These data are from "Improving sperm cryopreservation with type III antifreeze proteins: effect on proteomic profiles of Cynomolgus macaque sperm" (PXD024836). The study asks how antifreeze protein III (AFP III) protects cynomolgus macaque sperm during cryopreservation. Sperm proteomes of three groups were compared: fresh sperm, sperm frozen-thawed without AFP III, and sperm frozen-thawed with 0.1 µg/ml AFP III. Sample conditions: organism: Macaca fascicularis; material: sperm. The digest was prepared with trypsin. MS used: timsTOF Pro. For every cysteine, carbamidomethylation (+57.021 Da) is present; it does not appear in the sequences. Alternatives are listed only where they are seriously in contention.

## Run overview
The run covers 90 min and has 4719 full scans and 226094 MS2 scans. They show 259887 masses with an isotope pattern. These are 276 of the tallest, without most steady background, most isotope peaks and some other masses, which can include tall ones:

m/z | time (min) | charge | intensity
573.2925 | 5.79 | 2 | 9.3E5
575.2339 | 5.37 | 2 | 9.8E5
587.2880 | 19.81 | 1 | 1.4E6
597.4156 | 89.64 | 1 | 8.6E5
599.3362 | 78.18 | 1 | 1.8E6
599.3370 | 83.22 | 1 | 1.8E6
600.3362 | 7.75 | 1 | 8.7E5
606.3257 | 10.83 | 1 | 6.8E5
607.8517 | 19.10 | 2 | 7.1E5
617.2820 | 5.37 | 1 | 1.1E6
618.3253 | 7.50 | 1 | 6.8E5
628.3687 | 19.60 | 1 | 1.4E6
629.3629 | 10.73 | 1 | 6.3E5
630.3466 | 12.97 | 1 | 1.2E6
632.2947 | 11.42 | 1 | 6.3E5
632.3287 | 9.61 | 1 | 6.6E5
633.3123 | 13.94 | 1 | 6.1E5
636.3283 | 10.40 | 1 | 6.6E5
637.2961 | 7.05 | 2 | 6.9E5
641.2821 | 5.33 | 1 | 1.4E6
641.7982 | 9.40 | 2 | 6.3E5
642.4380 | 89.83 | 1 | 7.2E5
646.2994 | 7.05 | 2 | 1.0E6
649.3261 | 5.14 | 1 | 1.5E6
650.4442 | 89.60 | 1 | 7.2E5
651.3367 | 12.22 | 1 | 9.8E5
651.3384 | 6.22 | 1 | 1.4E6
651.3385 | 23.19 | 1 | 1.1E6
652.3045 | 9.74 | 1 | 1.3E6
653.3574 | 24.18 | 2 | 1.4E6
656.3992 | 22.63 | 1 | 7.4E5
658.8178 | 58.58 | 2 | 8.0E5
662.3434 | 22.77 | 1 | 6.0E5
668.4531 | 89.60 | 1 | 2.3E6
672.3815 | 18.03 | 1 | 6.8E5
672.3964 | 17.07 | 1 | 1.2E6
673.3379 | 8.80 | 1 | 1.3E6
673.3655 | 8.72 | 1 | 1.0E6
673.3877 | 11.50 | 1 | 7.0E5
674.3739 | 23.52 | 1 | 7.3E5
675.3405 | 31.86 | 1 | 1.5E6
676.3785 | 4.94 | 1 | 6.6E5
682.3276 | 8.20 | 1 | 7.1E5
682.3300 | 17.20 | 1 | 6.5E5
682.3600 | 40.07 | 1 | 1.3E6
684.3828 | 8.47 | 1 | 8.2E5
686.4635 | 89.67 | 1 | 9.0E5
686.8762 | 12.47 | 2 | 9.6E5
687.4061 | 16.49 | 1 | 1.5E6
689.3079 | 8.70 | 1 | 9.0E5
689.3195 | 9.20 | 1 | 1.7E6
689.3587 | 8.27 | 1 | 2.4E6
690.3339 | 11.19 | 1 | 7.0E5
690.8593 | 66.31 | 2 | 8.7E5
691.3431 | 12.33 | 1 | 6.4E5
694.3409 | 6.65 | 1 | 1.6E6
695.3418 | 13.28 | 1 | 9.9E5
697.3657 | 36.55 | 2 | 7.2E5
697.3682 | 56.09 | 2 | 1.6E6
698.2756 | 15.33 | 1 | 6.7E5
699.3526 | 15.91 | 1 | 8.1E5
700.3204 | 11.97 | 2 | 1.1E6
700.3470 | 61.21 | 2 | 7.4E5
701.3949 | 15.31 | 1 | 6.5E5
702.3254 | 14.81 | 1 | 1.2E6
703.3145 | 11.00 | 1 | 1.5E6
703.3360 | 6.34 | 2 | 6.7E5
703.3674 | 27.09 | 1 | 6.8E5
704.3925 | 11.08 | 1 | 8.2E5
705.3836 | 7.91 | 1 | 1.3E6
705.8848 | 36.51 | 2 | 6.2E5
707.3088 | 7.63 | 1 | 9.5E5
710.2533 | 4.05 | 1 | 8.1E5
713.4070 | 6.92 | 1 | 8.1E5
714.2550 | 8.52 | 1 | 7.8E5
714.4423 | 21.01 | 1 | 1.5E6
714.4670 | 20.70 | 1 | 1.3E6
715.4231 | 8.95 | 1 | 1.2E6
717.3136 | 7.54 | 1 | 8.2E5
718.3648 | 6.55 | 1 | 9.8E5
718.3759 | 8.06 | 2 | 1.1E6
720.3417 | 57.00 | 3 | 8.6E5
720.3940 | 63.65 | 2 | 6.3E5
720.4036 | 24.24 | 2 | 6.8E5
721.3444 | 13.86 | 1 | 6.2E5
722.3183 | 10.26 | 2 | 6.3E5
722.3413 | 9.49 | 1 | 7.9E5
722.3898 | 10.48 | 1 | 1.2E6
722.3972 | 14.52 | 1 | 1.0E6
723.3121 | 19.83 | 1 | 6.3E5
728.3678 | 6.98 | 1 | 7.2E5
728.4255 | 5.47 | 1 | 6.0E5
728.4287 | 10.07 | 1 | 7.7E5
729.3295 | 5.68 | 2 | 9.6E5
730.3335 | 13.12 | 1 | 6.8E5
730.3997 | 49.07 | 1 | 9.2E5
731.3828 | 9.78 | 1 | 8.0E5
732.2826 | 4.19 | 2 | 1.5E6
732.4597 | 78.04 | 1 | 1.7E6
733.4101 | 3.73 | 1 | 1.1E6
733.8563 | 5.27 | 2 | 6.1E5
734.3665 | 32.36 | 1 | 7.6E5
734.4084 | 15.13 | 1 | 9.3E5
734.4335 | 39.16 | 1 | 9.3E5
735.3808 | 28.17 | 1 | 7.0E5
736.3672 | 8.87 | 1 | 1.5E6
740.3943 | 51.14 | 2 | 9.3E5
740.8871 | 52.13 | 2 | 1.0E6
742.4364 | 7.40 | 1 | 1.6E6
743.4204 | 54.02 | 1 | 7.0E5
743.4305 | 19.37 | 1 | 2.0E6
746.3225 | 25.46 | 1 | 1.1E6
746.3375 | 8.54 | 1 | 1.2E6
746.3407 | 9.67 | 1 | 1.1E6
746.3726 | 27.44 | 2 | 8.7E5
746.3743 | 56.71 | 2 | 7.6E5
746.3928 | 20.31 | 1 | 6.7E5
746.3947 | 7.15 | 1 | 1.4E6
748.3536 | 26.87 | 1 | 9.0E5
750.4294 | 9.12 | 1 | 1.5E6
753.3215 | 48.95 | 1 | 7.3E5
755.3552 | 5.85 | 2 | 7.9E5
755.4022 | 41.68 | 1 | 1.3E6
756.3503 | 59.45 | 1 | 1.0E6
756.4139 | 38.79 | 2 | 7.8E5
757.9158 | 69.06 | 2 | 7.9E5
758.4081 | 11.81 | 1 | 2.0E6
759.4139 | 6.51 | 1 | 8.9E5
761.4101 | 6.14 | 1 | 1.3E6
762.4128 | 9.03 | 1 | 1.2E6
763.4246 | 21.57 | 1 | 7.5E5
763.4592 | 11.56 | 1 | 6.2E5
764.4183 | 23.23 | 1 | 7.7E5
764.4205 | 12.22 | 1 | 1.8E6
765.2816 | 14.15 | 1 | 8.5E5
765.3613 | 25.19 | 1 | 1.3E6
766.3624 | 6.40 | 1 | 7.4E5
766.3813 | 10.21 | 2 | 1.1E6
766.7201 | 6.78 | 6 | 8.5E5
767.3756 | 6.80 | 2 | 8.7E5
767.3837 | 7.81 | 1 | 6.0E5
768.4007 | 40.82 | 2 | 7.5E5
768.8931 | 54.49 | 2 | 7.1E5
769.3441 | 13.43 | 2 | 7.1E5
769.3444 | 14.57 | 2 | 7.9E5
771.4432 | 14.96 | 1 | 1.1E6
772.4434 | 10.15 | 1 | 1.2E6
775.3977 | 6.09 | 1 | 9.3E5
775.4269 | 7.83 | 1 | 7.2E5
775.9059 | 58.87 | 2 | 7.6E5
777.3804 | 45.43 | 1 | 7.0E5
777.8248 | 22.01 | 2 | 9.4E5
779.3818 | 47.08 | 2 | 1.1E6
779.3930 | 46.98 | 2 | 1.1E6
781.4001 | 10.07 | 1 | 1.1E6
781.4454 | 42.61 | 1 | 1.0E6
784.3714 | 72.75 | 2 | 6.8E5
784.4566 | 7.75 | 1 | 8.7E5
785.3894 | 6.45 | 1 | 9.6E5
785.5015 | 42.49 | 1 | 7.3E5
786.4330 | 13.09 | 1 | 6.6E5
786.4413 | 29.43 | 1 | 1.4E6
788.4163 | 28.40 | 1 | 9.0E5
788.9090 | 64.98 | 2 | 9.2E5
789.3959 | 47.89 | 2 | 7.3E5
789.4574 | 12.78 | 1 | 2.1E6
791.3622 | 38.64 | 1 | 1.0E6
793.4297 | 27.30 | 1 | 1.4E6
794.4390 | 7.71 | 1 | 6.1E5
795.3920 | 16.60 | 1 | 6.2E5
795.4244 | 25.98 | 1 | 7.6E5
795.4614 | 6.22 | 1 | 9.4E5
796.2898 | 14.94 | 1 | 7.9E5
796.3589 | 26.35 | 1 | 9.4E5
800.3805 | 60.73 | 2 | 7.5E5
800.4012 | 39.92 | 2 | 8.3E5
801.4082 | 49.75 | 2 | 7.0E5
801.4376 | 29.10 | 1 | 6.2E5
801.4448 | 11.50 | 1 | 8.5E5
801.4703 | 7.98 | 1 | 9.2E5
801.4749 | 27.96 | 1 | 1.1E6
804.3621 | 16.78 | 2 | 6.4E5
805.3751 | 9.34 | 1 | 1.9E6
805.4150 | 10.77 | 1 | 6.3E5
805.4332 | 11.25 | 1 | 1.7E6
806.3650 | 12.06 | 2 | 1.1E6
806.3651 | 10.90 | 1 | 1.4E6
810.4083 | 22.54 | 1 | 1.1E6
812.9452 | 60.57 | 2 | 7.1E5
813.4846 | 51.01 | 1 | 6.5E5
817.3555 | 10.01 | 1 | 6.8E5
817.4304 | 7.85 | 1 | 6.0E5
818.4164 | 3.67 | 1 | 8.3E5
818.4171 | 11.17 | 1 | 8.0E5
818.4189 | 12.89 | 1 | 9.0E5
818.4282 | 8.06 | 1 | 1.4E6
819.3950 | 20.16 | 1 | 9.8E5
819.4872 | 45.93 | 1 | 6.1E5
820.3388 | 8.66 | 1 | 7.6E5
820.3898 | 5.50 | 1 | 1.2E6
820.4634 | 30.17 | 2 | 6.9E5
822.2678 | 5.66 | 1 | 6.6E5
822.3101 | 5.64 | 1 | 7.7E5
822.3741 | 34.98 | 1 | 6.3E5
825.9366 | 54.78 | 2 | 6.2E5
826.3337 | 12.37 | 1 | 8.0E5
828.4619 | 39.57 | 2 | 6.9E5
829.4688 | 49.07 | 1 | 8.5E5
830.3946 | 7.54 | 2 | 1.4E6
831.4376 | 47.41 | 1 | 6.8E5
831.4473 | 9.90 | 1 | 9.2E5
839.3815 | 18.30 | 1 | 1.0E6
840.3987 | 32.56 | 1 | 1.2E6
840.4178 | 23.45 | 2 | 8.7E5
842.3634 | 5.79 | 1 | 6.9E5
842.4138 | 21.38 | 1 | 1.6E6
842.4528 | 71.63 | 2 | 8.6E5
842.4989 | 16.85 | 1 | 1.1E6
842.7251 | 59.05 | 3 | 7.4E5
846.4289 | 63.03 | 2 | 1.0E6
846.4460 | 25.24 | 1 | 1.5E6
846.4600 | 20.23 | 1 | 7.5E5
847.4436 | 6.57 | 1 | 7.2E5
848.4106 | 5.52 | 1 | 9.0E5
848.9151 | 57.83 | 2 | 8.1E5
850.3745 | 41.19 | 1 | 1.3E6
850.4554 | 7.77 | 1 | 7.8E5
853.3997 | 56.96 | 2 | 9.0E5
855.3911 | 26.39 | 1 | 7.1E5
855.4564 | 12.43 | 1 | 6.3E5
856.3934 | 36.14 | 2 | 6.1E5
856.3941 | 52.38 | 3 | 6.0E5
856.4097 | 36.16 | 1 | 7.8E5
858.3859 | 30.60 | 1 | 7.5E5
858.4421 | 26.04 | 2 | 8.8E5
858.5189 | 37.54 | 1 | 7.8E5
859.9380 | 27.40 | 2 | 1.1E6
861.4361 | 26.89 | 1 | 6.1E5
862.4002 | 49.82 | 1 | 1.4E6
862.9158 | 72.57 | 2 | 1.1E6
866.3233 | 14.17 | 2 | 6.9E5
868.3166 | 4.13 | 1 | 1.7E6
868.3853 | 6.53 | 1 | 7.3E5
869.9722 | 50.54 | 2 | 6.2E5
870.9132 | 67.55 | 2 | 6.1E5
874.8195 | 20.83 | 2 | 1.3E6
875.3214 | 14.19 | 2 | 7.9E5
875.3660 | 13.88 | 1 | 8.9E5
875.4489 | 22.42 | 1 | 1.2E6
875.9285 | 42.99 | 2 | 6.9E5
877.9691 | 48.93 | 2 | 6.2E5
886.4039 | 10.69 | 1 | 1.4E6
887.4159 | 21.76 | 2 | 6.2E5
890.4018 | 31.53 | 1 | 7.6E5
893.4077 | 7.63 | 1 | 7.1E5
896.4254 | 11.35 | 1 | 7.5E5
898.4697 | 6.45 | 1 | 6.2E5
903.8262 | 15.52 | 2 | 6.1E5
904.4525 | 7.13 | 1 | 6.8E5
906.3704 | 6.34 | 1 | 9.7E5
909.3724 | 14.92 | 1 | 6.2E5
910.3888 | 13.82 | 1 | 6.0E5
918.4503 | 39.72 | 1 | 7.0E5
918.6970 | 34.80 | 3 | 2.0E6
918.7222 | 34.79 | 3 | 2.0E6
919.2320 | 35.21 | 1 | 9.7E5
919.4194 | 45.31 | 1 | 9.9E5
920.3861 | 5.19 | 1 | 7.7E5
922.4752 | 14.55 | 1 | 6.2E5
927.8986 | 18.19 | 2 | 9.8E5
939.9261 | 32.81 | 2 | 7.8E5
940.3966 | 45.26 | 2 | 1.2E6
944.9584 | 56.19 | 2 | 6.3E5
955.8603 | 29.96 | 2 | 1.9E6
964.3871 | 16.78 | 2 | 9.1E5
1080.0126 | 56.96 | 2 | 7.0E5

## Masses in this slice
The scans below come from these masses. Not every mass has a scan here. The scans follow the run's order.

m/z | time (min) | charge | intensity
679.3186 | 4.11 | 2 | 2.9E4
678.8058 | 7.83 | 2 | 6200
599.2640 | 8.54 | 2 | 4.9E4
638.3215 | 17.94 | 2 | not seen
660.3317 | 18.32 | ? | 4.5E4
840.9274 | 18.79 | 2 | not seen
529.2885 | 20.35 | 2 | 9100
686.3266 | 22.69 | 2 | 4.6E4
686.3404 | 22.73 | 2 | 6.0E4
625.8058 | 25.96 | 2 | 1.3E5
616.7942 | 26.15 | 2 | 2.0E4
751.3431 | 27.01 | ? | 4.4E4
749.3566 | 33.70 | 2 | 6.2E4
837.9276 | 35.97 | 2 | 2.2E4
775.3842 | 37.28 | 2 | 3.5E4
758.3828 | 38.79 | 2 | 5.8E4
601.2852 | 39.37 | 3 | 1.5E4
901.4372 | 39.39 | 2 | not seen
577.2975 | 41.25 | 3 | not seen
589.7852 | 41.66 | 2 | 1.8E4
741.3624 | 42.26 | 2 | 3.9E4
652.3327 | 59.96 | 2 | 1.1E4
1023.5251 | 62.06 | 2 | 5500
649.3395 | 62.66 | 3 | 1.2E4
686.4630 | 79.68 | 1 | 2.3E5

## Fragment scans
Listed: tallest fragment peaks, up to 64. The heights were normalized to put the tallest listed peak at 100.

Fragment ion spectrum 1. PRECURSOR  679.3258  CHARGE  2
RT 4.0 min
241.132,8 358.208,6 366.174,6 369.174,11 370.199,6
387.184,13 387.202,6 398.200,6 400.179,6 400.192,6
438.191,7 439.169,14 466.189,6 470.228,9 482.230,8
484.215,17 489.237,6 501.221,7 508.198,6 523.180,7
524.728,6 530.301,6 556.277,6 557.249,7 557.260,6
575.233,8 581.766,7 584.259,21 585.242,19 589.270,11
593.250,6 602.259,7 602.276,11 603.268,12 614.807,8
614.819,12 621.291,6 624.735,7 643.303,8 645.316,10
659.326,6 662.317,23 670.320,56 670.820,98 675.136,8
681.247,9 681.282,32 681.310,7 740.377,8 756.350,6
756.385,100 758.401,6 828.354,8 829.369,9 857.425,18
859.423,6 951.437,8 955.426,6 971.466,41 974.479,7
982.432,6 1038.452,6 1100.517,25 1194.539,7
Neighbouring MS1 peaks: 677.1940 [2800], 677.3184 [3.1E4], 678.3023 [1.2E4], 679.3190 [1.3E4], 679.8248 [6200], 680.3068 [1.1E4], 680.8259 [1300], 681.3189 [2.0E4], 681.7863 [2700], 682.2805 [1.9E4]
First choice: EKENTPEGPTQK [0.99]
Ion assignments: y3-H2O = 358.208 | b3-H2O = 369.174 | b3 = 387.184 | b4 = 501.221 | y5 = 530.301 | b5-H2O = 584.259 | b5-NH3 = 585.242 | b5 = 602.276 | y11++ = 614.807 | y6 = 659.326 | precursor-H2O++ = 670.320 | precursor-NH3++ = 670.820 | b6-H2O = 681.310 | y7 = 756.385 | b7 = 828.354 | y8 = 857.425 | y9 = 971.466 | b9 = 982.432 | y10 = 1100.517 | b11-NH3 = 1194.539

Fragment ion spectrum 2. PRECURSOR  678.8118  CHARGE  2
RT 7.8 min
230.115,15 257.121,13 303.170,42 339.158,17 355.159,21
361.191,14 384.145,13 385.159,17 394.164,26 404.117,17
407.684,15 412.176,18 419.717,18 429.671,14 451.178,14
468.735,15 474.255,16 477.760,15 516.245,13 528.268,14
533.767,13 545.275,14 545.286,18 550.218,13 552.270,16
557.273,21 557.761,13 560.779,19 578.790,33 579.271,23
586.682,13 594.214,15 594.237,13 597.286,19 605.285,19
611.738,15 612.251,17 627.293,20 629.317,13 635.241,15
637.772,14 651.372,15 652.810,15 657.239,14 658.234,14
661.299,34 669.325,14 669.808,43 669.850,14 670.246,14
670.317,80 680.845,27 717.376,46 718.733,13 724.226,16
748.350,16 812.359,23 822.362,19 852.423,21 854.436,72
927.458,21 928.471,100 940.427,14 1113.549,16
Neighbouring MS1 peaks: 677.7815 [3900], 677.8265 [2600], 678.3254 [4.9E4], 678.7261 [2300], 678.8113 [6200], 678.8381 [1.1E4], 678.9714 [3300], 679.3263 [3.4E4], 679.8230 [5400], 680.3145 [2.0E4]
First choice: ENCVHSVIDQR [0.90]
Ion assignments: y2 = 303.170 | b3 = 404.117 | y8-NH3++ = 468.735 | y9++ = 557.273 | y10-H2O++ = 605.285 | precursor-H2O++ = 669.808 | precursor-NH3++ = 670.317 | y6 = 717.376 | y7 = 854.436 | y9 = 1113.549

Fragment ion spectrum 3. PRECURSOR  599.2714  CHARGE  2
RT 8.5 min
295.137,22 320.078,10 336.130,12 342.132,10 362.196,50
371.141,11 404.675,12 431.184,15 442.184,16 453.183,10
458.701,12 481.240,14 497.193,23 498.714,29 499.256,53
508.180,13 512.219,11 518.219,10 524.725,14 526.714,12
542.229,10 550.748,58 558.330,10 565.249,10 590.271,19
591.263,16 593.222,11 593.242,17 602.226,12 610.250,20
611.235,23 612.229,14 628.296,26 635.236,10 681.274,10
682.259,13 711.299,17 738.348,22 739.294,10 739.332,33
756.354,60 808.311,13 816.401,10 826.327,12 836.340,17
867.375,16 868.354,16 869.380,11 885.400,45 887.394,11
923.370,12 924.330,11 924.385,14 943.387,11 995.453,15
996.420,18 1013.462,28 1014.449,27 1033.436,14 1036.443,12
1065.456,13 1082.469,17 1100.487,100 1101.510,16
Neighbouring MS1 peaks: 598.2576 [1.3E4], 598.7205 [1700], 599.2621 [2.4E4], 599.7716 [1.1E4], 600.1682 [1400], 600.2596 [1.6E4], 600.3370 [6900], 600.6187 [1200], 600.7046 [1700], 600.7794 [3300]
First choice: PSQEQEHSQK [0.99]
Ion assignments: b3-H2O = 295.137 | y3 = 362.196 | b4 = 442.184 | b8-H2O++ = 453.183 | y4-H2O = 481.240 | y8-NH3++ = 498.714 | y4 = 499.256 | y9-NH3++ = 542.229 | y9++ = 550.748 | precursor-H2O++ = 590.271 | y5 = 628.296 | b6-H2O = 681.274 | b6-NH3 = 682.259 | y6-H2O = 738.348 | y6-NH3 = 739.332 | y6 = 756.354 | b7 = 836.340 | y7-H2O = 867.375 | y7-NH3 = 868.354 | y7 = 885.400 | b8 = 923.370 | y8-H2O = 995.453 | y8-NH3 = 996.420 | y8 = 1013.462 | b9-H2O = 1033.436 | y9-H2O = 1082.469 | y9 = 1100.487

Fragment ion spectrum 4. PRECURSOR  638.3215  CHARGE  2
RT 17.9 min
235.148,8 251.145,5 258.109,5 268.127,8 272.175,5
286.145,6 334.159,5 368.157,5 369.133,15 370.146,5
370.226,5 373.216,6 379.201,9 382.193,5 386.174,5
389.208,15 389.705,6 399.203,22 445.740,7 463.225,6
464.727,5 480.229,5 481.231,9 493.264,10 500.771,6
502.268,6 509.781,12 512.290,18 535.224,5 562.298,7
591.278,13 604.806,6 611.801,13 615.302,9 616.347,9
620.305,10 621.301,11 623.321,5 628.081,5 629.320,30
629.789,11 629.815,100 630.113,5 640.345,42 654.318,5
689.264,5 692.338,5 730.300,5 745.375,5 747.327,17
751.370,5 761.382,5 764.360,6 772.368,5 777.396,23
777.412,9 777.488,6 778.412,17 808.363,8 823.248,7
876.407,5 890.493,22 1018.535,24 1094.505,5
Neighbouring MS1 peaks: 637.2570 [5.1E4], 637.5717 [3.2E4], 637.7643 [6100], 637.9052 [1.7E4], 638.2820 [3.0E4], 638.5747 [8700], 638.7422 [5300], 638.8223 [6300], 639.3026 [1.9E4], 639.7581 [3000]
First choice: QEQLHQLHSR [0.99]
Ion assignments: b2 = 258.109 | b3-H2O = 368.157 | b3 = 386.174 | y6++ = 389.208 | y3 = 399.203 | b4-H2O = 481.231 | y8-H2O++ = 500.771 | y8++ = 509.781 | y4 = 512.290 | y5-NH3 = 623.321 | precursor-H2O++ = 629.320 | precursor-NH3++ = 629.815 | y5 = 640.345 | b6 = 764.360 | y6 = 777.412 | y7 = 890.493 | y8 = 1018.535

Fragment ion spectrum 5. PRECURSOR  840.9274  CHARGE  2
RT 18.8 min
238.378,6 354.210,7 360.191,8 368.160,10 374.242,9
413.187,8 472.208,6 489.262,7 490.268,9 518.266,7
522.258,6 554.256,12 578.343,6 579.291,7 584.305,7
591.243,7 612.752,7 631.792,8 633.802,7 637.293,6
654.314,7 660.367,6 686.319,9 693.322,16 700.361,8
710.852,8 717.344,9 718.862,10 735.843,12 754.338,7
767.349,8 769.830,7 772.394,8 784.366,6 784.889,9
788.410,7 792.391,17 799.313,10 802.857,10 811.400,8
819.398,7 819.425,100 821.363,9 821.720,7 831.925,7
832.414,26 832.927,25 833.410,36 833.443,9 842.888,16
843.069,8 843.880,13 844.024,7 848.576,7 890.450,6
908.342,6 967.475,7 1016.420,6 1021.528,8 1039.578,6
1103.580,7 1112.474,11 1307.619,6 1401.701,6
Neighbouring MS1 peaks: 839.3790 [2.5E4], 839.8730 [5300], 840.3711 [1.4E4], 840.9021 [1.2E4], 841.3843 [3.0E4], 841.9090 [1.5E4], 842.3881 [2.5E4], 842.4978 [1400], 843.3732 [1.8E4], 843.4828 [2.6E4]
First choice: HVGDLGNVTAGK(carb)DGVAK [0.90]
Ion assignments: y4 = 374.242 | y5 = 489.262 | b5 = 522.258 | b6 = 579.291 | b13++ = 654.314 | y6 = 660.367 | b7 = 693.322 | y7-NH3 = 700.361 | y16++ = 772.394 | y8 = 788.410 | b8 = 792.391 | precursor-H2O++ = 831.925 | precursor-NH3++ = 832.414 | b13 = 1307.619

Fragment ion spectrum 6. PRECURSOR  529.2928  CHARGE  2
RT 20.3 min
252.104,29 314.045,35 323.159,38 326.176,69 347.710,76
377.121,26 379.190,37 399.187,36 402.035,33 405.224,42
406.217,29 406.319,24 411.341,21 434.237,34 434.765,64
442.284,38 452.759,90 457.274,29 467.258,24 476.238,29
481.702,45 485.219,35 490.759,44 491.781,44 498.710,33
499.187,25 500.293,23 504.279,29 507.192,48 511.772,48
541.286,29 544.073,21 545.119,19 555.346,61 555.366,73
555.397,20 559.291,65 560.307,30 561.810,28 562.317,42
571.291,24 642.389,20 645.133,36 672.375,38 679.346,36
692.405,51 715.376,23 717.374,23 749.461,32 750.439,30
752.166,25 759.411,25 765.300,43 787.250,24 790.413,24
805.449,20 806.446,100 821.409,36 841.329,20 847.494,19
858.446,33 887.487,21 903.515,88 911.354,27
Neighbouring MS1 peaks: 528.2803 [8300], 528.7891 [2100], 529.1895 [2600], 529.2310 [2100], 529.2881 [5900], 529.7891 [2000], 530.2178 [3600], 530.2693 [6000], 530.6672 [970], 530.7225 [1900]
First choice: GPGPGHLVPAR [0.50]; other [0.50]
Ion assignments: y3-NH3 = 326.176 | y4 = 442.284 | b6-H2O = 485.219 | y5 = 555.366 | b8 = 715.376 | y9 = 903.515

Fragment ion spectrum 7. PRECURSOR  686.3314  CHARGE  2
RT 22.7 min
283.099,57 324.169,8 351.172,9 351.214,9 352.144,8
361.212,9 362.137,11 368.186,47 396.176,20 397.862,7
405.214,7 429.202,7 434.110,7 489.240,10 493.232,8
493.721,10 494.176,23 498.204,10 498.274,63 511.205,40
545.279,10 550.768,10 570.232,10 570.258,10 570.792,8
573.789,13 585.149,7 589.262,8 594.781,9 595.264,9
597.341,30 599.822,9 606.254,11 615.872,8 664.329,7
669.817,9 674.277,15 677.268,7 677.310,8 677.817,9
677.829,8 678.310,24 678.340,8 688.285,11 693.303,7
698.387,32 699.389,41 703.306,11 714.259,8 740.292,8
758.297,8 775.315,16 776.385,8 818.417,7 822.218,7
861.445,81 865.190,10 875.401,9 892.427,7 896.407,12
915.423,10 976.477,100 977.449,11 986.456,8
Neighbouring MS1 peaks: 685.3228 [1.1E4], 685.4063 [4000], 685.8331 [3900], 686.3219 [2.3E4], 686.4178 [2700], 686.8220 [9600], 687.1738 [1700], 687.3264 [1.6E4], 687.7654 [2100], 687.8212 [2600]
First choice: ANN(-nh3)IDYTVHSVR [0.35]; AN(-nh3)NIDYTVHSVR [0.35]; other [0.30]
Ion assignments, taking the likeliest candidate: b3 = 283.099 | y3 = 361.212 | a4 = 368.186 | b4 = 396.176 | b5-NH3 = 494.176 | y4 = 498.274 | b5 = 511.205 | y9++ = 545.279 | y5 = 597.341 | b6 = 674.277 | precursor-H2O++ = 677.310 | precursor-H2O++ iso1 = 677.817 | precursor-NH3++ = 677.829 | y6 = 698.387 | b7-NH3 = 758.297 | b7 = 775.315 | y7 = 861.445 | y8 = 976.477

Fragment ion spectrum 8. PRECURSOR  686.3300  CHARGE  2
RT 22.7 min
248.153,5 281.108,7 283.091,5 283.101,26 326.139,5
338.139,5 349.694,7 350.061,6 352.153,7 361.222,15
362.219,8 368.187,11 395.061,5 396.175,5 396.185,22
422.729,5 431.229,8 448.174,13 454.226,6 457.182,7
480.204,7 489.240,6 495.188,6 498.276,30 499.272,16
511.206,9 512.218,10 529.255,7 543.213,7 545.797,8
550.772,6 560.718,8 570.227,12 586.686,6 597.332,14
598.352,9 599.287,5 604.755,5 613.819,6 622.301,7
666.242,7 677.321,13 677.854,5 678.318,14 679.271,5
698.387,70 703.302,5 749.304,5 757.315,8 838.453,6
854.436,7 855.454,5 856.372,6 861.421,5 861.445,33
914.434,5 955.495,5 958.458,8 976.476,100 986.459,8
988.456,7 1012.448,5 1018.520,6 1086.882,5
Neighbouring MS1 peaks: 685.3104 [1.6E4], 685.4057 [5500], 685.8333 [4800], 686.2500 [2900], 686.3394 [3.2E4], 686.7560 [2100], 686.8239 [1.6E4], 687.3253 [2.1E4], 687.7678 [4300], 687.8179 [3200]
First choice: AN(-nh3)NIDYTVHSVR [0.35]; ANN(-nh3)IDYTVHSVR [0.35]; other [0.30]
Ion assignments, taking the likeliest candidate: b3 = 283.101 | y6++ = 349.694 | y3 = 361.222 | a4 = 368.187 | b4 = 396.185 | y7++ = 431.229 | y4 = 498.276 | b5 = 511.206 | y5 = 597.332 | b11++ = 599.287 | precursor-H2O++ = 677.321 | y6 = 698.387 | b7-H2O = 757.315 | b8-H2O = 856.372 | y7 = 861.445 | y8-H2O = 958.458 | y8 = 976.476

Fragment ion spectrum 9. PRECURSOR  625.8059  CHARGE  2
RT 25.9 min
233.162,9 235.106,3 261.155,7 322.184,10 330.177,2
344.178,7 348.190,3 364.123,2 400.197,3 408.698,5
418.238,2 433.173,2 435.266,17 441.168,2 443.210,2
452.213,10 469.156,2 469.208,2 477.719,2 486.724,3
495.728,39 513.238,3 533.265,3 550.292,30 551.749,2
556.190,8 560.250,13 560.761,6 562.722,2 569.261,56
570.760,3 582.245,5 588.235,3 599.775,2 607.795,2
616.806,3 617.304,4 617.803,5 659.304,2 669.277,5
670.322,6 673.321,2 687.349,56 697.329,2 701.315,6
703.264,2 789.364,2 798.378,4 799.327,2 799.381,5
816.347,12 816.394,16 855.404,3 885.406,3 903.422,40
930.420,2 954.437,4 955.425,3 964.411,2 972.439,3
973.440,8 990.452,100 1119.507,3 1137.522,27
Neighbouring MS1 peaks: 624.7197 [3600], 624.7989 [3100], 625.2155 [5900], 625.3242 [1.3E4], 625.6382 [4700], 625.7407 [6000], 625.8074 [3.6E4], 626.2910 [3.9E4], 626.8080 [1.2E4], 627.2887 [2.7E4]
First choice: IFSSEHDIFR [0.99]
Ion assignments: a2 = 233.162 | int. FS = 235.106 | b2 = 261.155 | y2 = 322.184 | b3-H2O = 330.177 | y5++ = 344.178 | b3 = 348.190 | y6++ = 408.698 | y3-NH3 = 418.238 | y3 = 435.266 | int. SSEH = 441.168 | y7-H2O++ = 443.210 | y7++ = 452.213 | y8-H2O++ = 486.724 | y8++ = 495.728 | int. HDIF = 513.238 | y4-NH3 = 533.265 | y4 = 550.292 | y9-H2O++ = 560.250 | y9++ = 569.261 | precursor-H2O++ = 616.806 | precursor-H2O++ iso1 = 617.304 | precursor-H2O++ iso2 = 617.803 | y5-NH3 = 670.322 | a6 = 673.321 | y5 = 687.349 | b6 = 701.315 | y6-H2O = 798.378 | b7 = 816.347 | y6 = 816.394 | y7-H2O = 885.406 | y7 = 903.422 | y8-H2O = 972.439 | y8-NH3 = 973.440 | y8 = 990.452 | y9-H2O = 1119.507 | y9 = 1137.522

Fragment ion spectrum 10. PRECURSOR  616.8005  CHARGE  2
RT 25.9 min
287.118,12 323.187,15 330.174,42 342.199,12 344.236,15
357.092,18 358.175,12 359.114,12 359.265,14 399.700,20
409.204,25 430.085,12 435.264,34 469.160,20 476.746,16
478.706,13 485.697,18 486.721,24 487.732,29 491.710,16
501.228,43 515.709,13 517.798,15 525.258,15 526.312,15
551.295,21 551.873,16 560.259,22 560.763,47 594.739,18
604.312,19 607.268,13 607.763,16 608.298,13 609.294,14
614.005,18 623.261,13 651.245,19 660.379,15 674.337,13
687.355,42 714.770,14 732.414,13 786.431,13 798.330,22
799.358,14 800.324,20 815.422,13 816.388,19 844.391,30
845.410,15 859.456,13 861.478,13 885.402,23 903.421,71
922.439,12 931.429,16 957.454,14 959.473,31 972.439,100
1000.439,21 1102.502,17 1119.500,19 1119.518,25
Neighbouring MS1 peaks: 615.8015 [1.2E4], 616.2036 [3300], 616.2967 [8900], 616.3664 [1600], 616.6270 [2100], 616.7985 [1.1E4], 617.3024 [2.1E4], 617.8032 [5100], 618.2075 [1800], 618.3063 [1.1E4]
Relative to scan 9, this peptide measures about 18.01 Da lighter. Recurring here: scan 9's y3, y5, y6 and y7. Shifted by that mass, divided by the ion's charge: scan 9's b3 to 330.174, b7 to 798.330, y8 to 972.439, y8++ to 486.721, y9 to 1119.518.
First choice: IFS(-h2o)SEHDIFR [0.75]; IFSS(-h2o)EHDIFR [0.15]
Ion assignments, taking the likeliest candidate: b3 = 330.174 | y3 = 435.264 | int. SEHD = 469.160 | y8++ = 486.721 | y9++ = 560.259 | y5 = 687.355 | b7 = 798.330 | y6-NH3 = 799.358 | y6 = 816.388 | y7-H2O = 885.402 | y7 = 903.421 | y8 = 972.439 | y9 = 1119.518

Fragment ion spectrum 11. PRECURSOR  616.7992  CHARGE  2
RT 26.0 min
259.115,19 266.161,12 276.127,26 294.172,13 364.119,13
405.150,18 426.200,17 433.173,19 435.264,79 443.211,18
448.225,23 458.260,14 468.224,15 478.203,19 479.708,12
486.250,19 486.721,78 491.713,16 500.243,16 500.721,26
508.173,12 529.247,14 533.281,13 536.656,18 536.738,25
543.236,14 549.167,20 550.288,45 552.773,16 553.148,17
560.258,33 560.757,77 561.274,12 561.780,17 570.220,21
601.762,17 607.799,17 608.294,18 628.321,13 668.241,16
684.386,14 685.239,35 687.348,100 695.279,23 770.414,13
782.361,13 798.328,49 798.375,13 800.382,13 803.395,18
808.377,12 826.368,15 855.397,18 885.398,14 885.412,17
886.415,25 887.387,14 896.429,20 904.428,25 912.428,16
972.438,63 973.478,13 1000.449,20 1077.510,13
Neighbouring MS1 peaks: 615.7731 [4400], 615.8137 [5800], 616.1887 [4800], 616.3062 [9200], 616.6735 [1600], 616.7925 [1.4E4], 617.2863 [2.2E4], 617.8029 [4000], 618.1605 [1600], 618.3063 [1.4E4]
Against scan 9, the neutral mass is about 18.01 Da lighter. Recurring here: that scan's y3, y4 and y5. Shifted by that mass, divided by the ion's charge: scan 9's b7 to 798.328, y6 to 798.375, y7 to 885.412, y7++ to 443.211, y8 to 972.438.
First choice: IFSSE(-h2o)HDIFR [0.80]; IFSS(-h2o)EHDIFR [0.05]
Ion assignments, taking the likeliest candidate: int. E(-h2o)HD = 364.119 | y3 = 435.264 | y7++ = 443.211 | y8-NH3++ = 478.203 | y8++ = 486.721 | y4 = 550.288 | y9++ = 560.258 | precursor-H2O++ = 607.799 | precursor-NH3++ = 608.294 | y5 = 687.348 | b7 = 798.328 | y6 = 798.375 | y7 = 885.412 | y8 = 972.438

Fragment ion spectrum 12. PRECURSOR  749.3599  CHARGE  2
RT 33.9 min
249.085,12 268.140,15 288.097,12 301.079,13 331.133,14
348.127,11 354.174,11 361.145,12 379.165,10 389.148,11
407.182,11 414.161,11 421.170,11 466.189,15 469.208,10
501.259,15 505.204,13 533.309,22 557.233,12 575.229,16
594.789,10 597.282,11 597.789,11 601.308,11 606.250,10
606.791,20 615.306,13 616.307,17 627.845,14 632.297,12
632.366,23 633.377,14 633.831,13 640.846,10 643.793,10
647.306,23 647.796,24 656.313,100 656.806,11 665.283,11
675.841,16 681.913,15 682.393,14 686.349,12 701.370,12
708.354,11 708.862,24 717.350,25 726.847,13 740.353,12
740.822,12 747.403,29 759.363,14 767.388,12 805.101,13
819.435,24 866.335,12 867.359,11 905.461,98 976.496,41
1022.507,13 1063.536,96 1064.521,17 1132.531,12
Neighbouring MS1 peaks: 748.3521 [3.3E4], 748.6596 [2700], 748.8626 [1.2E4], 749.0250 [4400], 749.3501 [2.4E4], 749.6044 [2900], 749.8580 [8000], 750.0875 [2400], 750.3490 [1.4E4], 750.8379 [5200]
First choice: VSTM(ox)SASADVLAMAK [0.90]
Ion assignments: y5 = 533.309 | y12-NH3++ = 597.282 | y12-NH3++ iso1 = 597.789 | y6 = 632.366 | y13-H2O++ = 647.306 | y13-NH3++ = 647.796 | y13++ = 656.313 | precursor-H2O++ = 740.353 | y7 = 747.403 | b9 = 866.335 | y9 = 905.461 | y10 = 976.496 | y11 = 1063.536

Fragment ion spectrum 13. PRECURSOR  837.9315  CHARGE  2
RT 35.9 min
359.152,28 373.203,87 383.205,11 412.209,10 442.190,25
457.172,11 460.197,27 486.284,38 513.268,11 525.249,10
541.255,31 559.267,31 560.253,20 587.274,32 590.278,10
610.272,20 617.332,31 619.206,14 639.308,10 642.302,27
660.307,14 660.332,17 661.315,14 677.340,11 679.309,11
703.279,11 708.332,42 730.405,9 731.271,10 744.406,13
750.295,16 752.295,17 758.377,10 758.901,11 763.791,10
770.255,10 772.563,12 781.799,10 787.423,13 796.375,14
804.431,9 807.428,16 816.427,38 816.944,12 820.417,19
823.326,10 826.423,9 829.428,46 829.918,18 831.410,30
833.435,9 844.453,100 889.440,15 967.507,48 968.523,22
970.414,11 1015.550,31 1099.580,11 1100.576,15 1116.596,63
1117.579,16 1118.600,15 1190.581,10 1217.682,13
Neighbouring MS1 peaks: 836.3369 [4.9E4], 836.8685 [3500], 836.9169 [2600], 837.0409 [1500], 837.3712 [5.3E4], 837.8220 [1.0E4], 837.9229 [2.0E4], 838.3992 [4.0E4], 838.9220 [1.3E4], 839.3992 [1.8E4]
First choice: SAAETVTK(carb)GGIMLPEK [0.90]
Ion assignments: b4 = 359.152 | y3 = 373.203 | b5-H2O = 442.190 | b5 = 460.197 | y4 = 486.284 | b6-H2O = 541.255 | b6 = 559.267 | y5 = 617.332 | b7-H2O = 642.302 | b7 = 660.307 | y6 = 730.405 | y14++ = 758.901 | y7 = 787.423 | precursor-NH3++ = 829.428 | b8 = 831.410 | y8 = 844.453 | y9 = 1015.550 | y10-NH3 = 1099.580 | y10 = 1116.596

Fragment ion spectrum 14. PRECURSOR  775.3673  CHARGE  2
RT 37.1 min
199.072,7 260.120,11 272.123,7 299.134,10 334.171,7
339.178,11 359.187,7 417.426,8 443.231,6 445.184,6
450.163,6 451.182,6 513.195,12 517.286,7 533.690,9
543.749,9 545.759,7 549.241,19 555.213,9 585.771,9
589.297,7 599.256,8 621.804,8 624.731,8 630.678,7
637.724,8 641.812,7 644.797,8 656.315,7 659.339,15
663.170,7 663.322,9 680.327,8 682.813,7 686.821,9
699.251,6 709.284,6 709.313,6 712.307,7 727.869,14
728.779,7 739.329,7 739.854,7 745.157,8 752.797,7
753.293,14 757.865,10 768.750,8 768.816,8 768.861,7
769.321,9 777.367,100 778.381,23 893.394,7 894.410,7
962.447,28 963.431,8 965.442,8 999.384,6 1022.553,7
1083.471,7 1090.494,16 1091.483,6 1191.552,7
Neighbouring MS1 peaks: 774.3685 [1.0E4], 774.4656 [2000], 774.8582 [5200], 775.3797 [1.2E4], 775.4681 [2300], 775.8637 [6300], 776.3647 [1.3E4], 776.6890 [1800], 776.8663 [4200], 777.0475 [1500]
First choice: STAVTQWNLVCDR [0.90]
Ion assignments: b3 = 260.120 | b4 = 359.187 | y8++ = 545.759 | y4 = 549.241 | y7 = 962.447 | y8 = 1090.494 | y9 = 1191.552

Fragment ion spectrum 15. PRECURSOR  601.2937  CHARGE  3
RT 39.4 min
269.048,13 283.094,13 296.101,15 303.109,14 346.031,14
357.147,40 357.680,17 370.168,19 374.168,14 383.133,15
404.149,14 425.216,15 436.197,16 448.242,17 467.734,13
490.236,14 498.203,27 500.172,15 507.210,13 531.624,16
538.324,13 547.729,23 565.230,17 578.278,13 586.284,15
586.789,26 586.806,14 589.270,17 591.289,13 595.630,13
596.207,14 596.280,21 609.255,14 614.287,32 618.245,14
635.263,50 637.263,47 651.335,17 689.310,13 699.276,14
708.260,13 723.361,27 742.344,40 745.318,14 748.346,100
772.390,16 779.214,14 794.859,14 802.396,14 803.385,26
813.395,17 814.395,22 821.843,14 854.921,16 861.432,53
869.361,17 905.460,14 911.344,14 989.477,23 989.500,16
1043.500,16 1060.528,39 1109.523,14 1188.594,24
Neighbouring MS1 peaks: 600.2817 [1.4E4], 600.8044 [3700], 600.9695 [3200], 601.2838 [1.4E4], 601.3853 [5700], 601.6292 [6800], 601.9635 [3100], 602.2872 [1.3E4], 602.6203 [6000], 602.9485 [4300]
First choice: PVCSGLQAQILHCYR [0.99]
Ion assignments: y3 = 498.203 | y9-NH3++ = 586.284 | precursor-NH3+++ = 595.630 | b6-H2O = 596.280 | b6 = 614.287 | y4-NH3 = 618.245 | y4 = 635.263 | y10++ = 651.335 | y12++ = 723.361 | b7 = 742.344 | y5 = 748.346 | y13-NH3++ = 794.859 | y13++ = 803.385 | b8 = 813.395 | b14++ = 814.395 | y6 = 861.432 | y7 = 989.500 | y8-NH3 = 1043.500 | y8 = 1060.528 | y9 = 1188.594

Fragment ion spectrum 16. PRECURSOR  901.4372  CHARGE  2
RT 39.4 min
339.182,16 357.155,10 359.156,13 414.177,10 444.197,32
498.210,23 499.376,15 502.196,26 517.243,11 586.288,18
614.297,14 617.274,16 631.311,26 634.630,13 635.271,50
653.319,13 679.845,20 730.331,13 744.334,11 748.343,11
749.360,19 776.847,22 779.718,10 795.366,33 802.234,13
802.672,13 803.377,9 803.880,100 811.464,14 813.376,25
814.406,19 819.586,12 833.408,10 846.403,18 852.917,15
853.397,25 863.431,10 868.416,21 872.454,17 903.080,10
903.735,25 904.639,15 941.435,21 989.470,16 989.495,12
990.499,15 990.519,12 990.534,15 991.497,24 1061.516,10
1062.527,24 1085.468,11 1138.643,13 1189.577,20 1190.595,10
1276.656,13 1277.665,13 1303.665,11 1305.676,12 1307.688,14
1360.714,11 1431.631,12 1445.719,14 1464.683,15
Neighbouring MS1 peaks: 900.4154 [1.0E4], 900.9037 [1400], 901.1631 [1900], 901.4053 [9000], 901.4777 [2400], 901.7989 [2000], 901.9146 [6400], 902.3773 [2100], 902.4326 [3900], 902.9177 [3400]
Same neutral mass as scan 15, in a different charge state and at about the same time. Shared peaks include scan 15's b6, b8, y3, y4, y5, y7 and y13++.
First choice: PVCSGLQAQILHCYR [0.99]
Ion assignments: b3 = 357.155 | b4 = 444.197 | y3 = 498.210 | y9-NH3++ = 586.288 | b6 = 614.297 | y4 = 635.271 | y11++ = 679.845 | y5 = 748.343 | b8-H2O = 795.366 | y13++ = 803.377 | b8 = 813.376 | y14++ = 852.917 | b9 = 941.435 | y7 = 989.495 | y12 = 1445.719 | b13 = 1464.683

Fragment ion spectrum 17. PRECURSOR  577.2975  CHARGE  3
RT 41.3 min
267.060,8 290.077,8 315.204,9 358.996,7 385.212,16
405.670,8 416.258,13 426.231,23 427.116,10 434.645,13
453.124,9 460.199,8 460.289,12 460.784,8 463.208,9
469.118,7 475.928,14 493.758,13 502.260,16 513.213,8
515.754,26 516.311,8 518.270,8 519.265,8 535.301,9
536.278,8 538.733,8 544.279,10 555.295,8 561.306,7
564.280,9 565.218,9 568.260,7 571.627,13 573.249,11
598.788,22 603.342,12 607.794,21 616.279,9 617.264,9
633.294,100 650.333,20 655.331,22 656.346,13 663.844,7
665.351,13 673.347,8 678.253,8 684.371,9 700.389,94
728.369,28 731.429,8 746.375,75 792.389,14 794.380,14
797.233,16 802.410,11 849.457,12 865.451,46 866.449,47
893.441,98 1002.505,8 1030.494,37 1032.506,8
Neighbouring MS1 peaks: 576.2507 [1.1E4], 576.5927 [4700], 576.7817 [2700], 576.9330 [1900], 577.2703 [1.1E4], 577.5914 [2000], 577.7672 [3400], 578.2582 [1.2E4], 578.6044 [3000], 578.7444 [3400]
First choice: RVDFDIFHPSLQQK [0.99]
Ion assignments: int. PSLQ = 426.231 | b8++ = 515.754 | y4 = 516.311 | b4 = 518.270 | b9++ = 564.280 | precursor-NH3+++ = 571.627 | b10-H2O++ = 598.788 | y5 = 603.342 | b10++ = 607.794 | b5 = 633.294 | b11-H2O++ = 655.331 | y6 = 700.389 | b12++ = 728.369 | b6 = 746.375 | b13++ = 792.389 | precursor++ = 865.451 | b7 = 893.441 | a8 = 1002.505 | b8 = 1030.494

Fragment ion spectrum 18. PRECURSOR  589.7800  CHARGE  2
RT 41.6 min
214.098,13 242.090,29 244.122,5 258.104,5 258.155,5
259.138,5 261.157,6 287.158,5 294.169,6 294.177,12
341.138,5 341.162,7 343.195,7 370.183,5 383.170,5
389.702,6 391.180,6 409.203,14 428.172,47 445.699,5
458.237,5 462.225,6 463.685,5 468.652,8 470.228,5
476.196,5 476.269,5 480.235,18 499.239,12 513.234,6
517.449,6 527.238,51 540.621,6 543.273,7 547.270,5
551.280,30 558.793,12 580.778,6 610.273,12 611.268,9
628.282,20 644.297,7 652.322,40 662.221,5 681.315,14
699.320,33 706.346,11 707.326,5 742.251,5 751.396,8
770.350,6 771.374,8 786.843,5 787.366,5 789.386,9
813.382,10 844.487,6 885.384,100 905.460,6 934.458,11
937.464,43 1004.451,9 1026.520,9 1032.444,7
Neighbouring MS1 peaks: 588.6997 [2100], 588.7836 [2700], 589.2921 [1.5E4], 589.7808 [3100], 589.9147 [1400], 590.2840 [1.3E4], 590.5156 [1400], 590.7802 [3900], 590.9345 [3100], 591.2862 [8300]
First choice: not identified

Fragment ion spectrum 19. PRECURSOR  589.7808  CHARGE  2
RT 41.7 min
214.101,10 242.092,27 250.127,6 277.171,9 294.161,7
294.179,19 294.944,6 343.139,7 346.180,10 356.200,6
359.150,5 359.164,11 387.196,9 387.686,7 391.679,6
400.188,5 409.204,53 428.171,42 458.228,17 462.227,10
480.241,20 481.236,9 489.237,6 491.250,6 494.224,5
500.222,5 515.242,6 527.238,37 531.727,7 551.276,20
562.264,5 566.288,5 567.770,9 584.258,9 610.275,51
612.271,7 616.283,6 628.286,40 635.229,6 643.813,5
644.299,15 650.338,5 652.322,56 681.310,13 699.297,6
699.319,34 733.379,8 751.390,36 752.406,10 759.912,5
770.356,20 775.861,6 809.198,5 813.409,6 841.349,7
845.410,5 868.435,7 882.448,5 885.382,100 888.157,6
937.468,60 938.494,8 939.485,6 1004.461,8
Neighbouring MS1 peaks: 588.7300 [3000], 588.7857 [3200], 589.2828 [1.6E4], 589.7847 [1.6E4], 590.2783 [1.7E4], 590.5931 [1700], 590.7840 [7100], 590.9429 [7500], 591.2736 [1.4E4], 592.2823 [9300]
First choice: not identified

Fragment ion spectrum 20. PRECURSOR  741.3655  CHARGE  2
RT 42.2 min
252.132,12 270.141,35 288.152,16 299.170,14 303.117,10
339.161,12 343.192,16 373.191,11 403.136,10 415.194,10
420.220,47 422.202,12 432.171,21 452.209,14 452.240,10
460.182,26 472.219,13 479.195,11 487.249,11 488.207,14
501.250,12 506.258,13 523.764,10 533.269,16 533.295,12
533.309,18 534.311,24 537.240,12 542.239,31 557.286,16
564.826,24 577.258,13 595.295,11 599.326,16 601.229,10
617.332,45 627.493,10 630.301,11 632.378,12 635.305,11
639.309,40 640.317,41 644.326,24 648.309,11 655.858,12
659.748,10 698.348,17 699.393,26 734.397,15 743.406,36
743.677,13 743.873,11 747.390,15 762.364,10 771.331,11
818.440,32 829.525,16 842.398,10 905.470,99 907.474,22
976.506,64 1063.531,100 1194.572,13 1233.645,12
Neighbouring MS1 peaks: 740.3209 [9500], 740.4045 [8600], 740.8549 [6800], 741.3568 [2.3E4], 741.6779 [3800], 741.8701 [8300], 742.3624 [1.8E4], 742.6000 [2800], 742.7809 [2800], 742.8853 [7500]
Relative to scan 12, the neutral mass is about 15.99 Da lighter. Shared peaks include that scan's y5, y6, y7, y9, y10 and y11. Shifted by that mass, divided by the ion's charge: that scan's y13++ to 648.309.
First choice: VSTMSASADVLAMAK [0.99]
Ion assignments: b3-H2O = 270.141 | b3 = 288.152 | y4 = 420.220 | b5-H2O = 488.207 | y11-NH3++ = 523.764 | y5 = 533.309 | b6 = 577.258 | y6 = 632.378 | y13-H2O++ = 639.309 | y13++ = 648.309 | y7 = 747.390 | y8 = 818.440 | y9 = 905.470 | y10 = 976.506 | y11 = 1063.531 | y12 = 1194.572

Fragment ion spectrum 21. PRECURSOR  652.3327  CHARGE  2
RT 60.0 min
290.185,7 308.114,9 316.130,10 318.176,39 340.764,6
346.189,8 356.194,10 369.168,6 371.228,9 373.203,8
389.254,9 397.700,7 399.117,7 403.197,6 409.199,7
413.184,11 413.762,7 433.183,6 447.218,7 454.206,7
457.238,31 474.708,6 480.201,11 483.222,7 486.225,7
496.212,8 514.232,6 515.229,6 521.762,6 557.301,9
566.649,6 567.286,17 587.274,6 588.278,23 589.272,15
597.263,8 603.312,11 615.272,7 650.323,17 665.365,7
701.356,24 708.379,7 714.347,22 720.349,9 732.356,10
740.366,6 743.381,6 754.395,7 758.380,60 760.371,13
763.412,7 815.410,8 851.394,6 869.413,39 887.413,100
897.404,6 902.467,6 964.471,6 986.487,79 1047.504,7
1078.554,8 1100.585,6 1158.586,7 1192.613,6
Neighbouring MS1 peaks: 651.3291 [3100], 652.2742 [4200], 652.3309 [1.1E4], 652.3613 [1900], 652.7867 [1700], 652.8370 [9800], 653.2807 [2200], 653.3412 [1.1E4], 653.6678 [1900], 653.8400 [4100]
First choice: FGIVEGLMTTVH [0.99]
Ion assignments: a3 = 290.185 | b3 = 318.176 | y3 = 356.194 | int. GLMT = 403.197 | y4 = 457.238 | y5 = 588.278 | b6 = 603.312 | y6 = 701.356 | y7-H2O = 740.366 | y7 = 758.380 | y8-H2O = 869.413 | y8 = 887.413 | y9 = 986.487

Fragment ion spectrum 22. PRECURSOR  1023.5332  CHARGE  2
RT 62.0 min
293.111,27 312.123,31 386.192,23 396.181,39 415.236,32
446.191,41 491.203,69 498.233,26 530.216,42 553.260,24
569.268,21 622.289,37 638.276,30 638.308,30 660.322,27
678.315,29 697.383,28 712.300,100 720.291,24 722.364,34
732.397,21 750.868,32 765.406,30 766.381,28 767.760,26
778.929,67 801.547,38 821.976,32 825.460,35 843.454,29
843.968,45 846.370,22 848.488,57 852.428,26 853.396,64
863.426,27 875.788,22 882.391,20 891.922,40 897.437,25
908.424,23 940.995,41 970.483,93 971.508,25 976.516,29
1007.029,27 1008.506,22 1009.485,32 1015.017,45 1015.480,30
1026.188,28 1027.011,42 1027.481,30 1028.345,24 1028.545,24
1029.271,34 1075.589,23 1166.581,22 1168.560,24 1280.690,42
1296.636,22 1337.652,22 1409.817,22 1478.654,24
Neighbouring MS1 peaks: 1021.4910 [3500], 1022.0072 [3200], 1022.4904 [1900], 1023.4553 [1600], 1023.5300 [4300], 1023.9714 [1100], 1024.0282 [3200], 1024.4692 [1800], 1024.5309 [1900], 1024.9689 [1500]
First choice: unassigned

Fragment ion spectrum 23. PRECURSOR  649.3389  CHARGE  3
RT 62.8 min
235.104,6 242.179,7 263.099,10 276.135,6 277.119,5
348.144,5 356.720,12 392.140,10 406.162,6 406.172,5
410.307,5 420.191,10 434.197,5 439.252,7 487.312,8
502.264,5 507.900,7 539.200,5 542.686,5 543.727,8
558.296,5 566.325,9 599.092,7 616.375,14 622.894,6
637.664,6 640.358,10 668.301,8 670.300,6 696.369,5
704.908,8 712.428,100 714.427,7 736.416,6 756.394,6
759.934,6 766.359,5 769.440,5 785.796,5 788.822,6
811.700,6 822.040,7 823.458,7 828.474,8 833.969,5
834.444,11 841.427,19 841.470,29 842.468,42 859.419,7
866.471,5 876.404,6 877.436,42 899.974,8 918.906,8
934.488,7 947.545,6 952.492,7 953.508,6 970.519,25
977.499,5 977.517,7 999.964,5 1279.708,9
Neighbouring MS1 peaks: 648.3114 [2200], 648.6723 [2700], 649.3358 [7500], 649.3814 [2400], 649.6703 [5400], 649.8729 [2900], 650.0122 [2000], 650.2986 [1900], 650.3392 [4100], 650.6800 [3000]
First choice: FDEFKPLVEEPQNLIK [0.99]
Ion assignments: a2 = 235.104 | b2 = 263.099 | y6++ = 356.720 | b3 = 392.140 | int. PLVE = 439.252 | y4 = 487.312 | int. EFKP = 502.264 | b4 = 539.200 | int. PQNLI = 566.325 | y11++ = 640.358 | y6 = 712.428 | y13-NH3++ = 769.440 | y7-H2O = 823.458 | y7 = 841.470 | y14++ = 842.468 | b7-H2O = 859.419 | b7 = 877.436 | y15++ = 899.974 | y8-H2O = 952.492 | y8 = 970.519 | y11 = 1279.708

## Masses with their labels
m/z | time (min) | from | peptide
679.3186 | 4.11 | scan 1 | EKENTPEGPTQK
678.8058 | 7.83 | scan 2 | ENCVHSVIDQR
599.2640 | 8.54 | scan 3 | PSQEQEHSQK
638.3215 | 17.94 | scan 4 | QEQLHQLHSR
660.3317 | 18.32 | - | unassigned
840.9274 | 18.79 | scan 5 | HVGDLGNVTAGK(carb)DGVAK
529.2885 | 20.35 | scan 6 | GPGPGHLVPAR (only a guess)
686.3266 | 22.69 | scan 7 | ANN(-nh3)IDYTVHSVR (only a guess)
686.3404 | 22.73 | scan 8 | AN(-nh3)NIDYTVHSVR (only a guess)
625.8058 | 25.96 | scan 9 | IFSSEHDIFR
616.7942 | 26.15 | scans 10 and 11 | IFSSE(-h2o)HDIFR (site uncertain)
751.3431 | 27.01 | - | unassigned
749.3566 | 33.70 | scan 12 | VSTM(ox)SASADVLAMAK
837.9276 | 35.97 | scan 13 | SAAETVTK(carb)GGIMLPEK
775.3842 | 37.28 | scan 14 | STAVTQWNLVCDR
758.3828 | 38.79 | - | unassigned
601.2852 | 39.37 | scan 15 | PVCSGLQAQILHCYR
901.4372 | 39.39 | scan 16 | PVCSGLQAQILHCYR
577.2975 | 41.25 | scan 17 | RVDFDIFHPSLQQK
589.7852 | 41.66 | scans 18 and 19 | unassigned
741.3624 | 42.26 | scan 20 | VSTMSASADVLAMAK
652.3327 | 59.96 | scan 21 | FGIVEGLMTTVH
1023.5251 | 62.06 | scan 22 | unassigned
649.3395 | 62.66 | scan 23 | FDEFKPLVEEPQNLIK
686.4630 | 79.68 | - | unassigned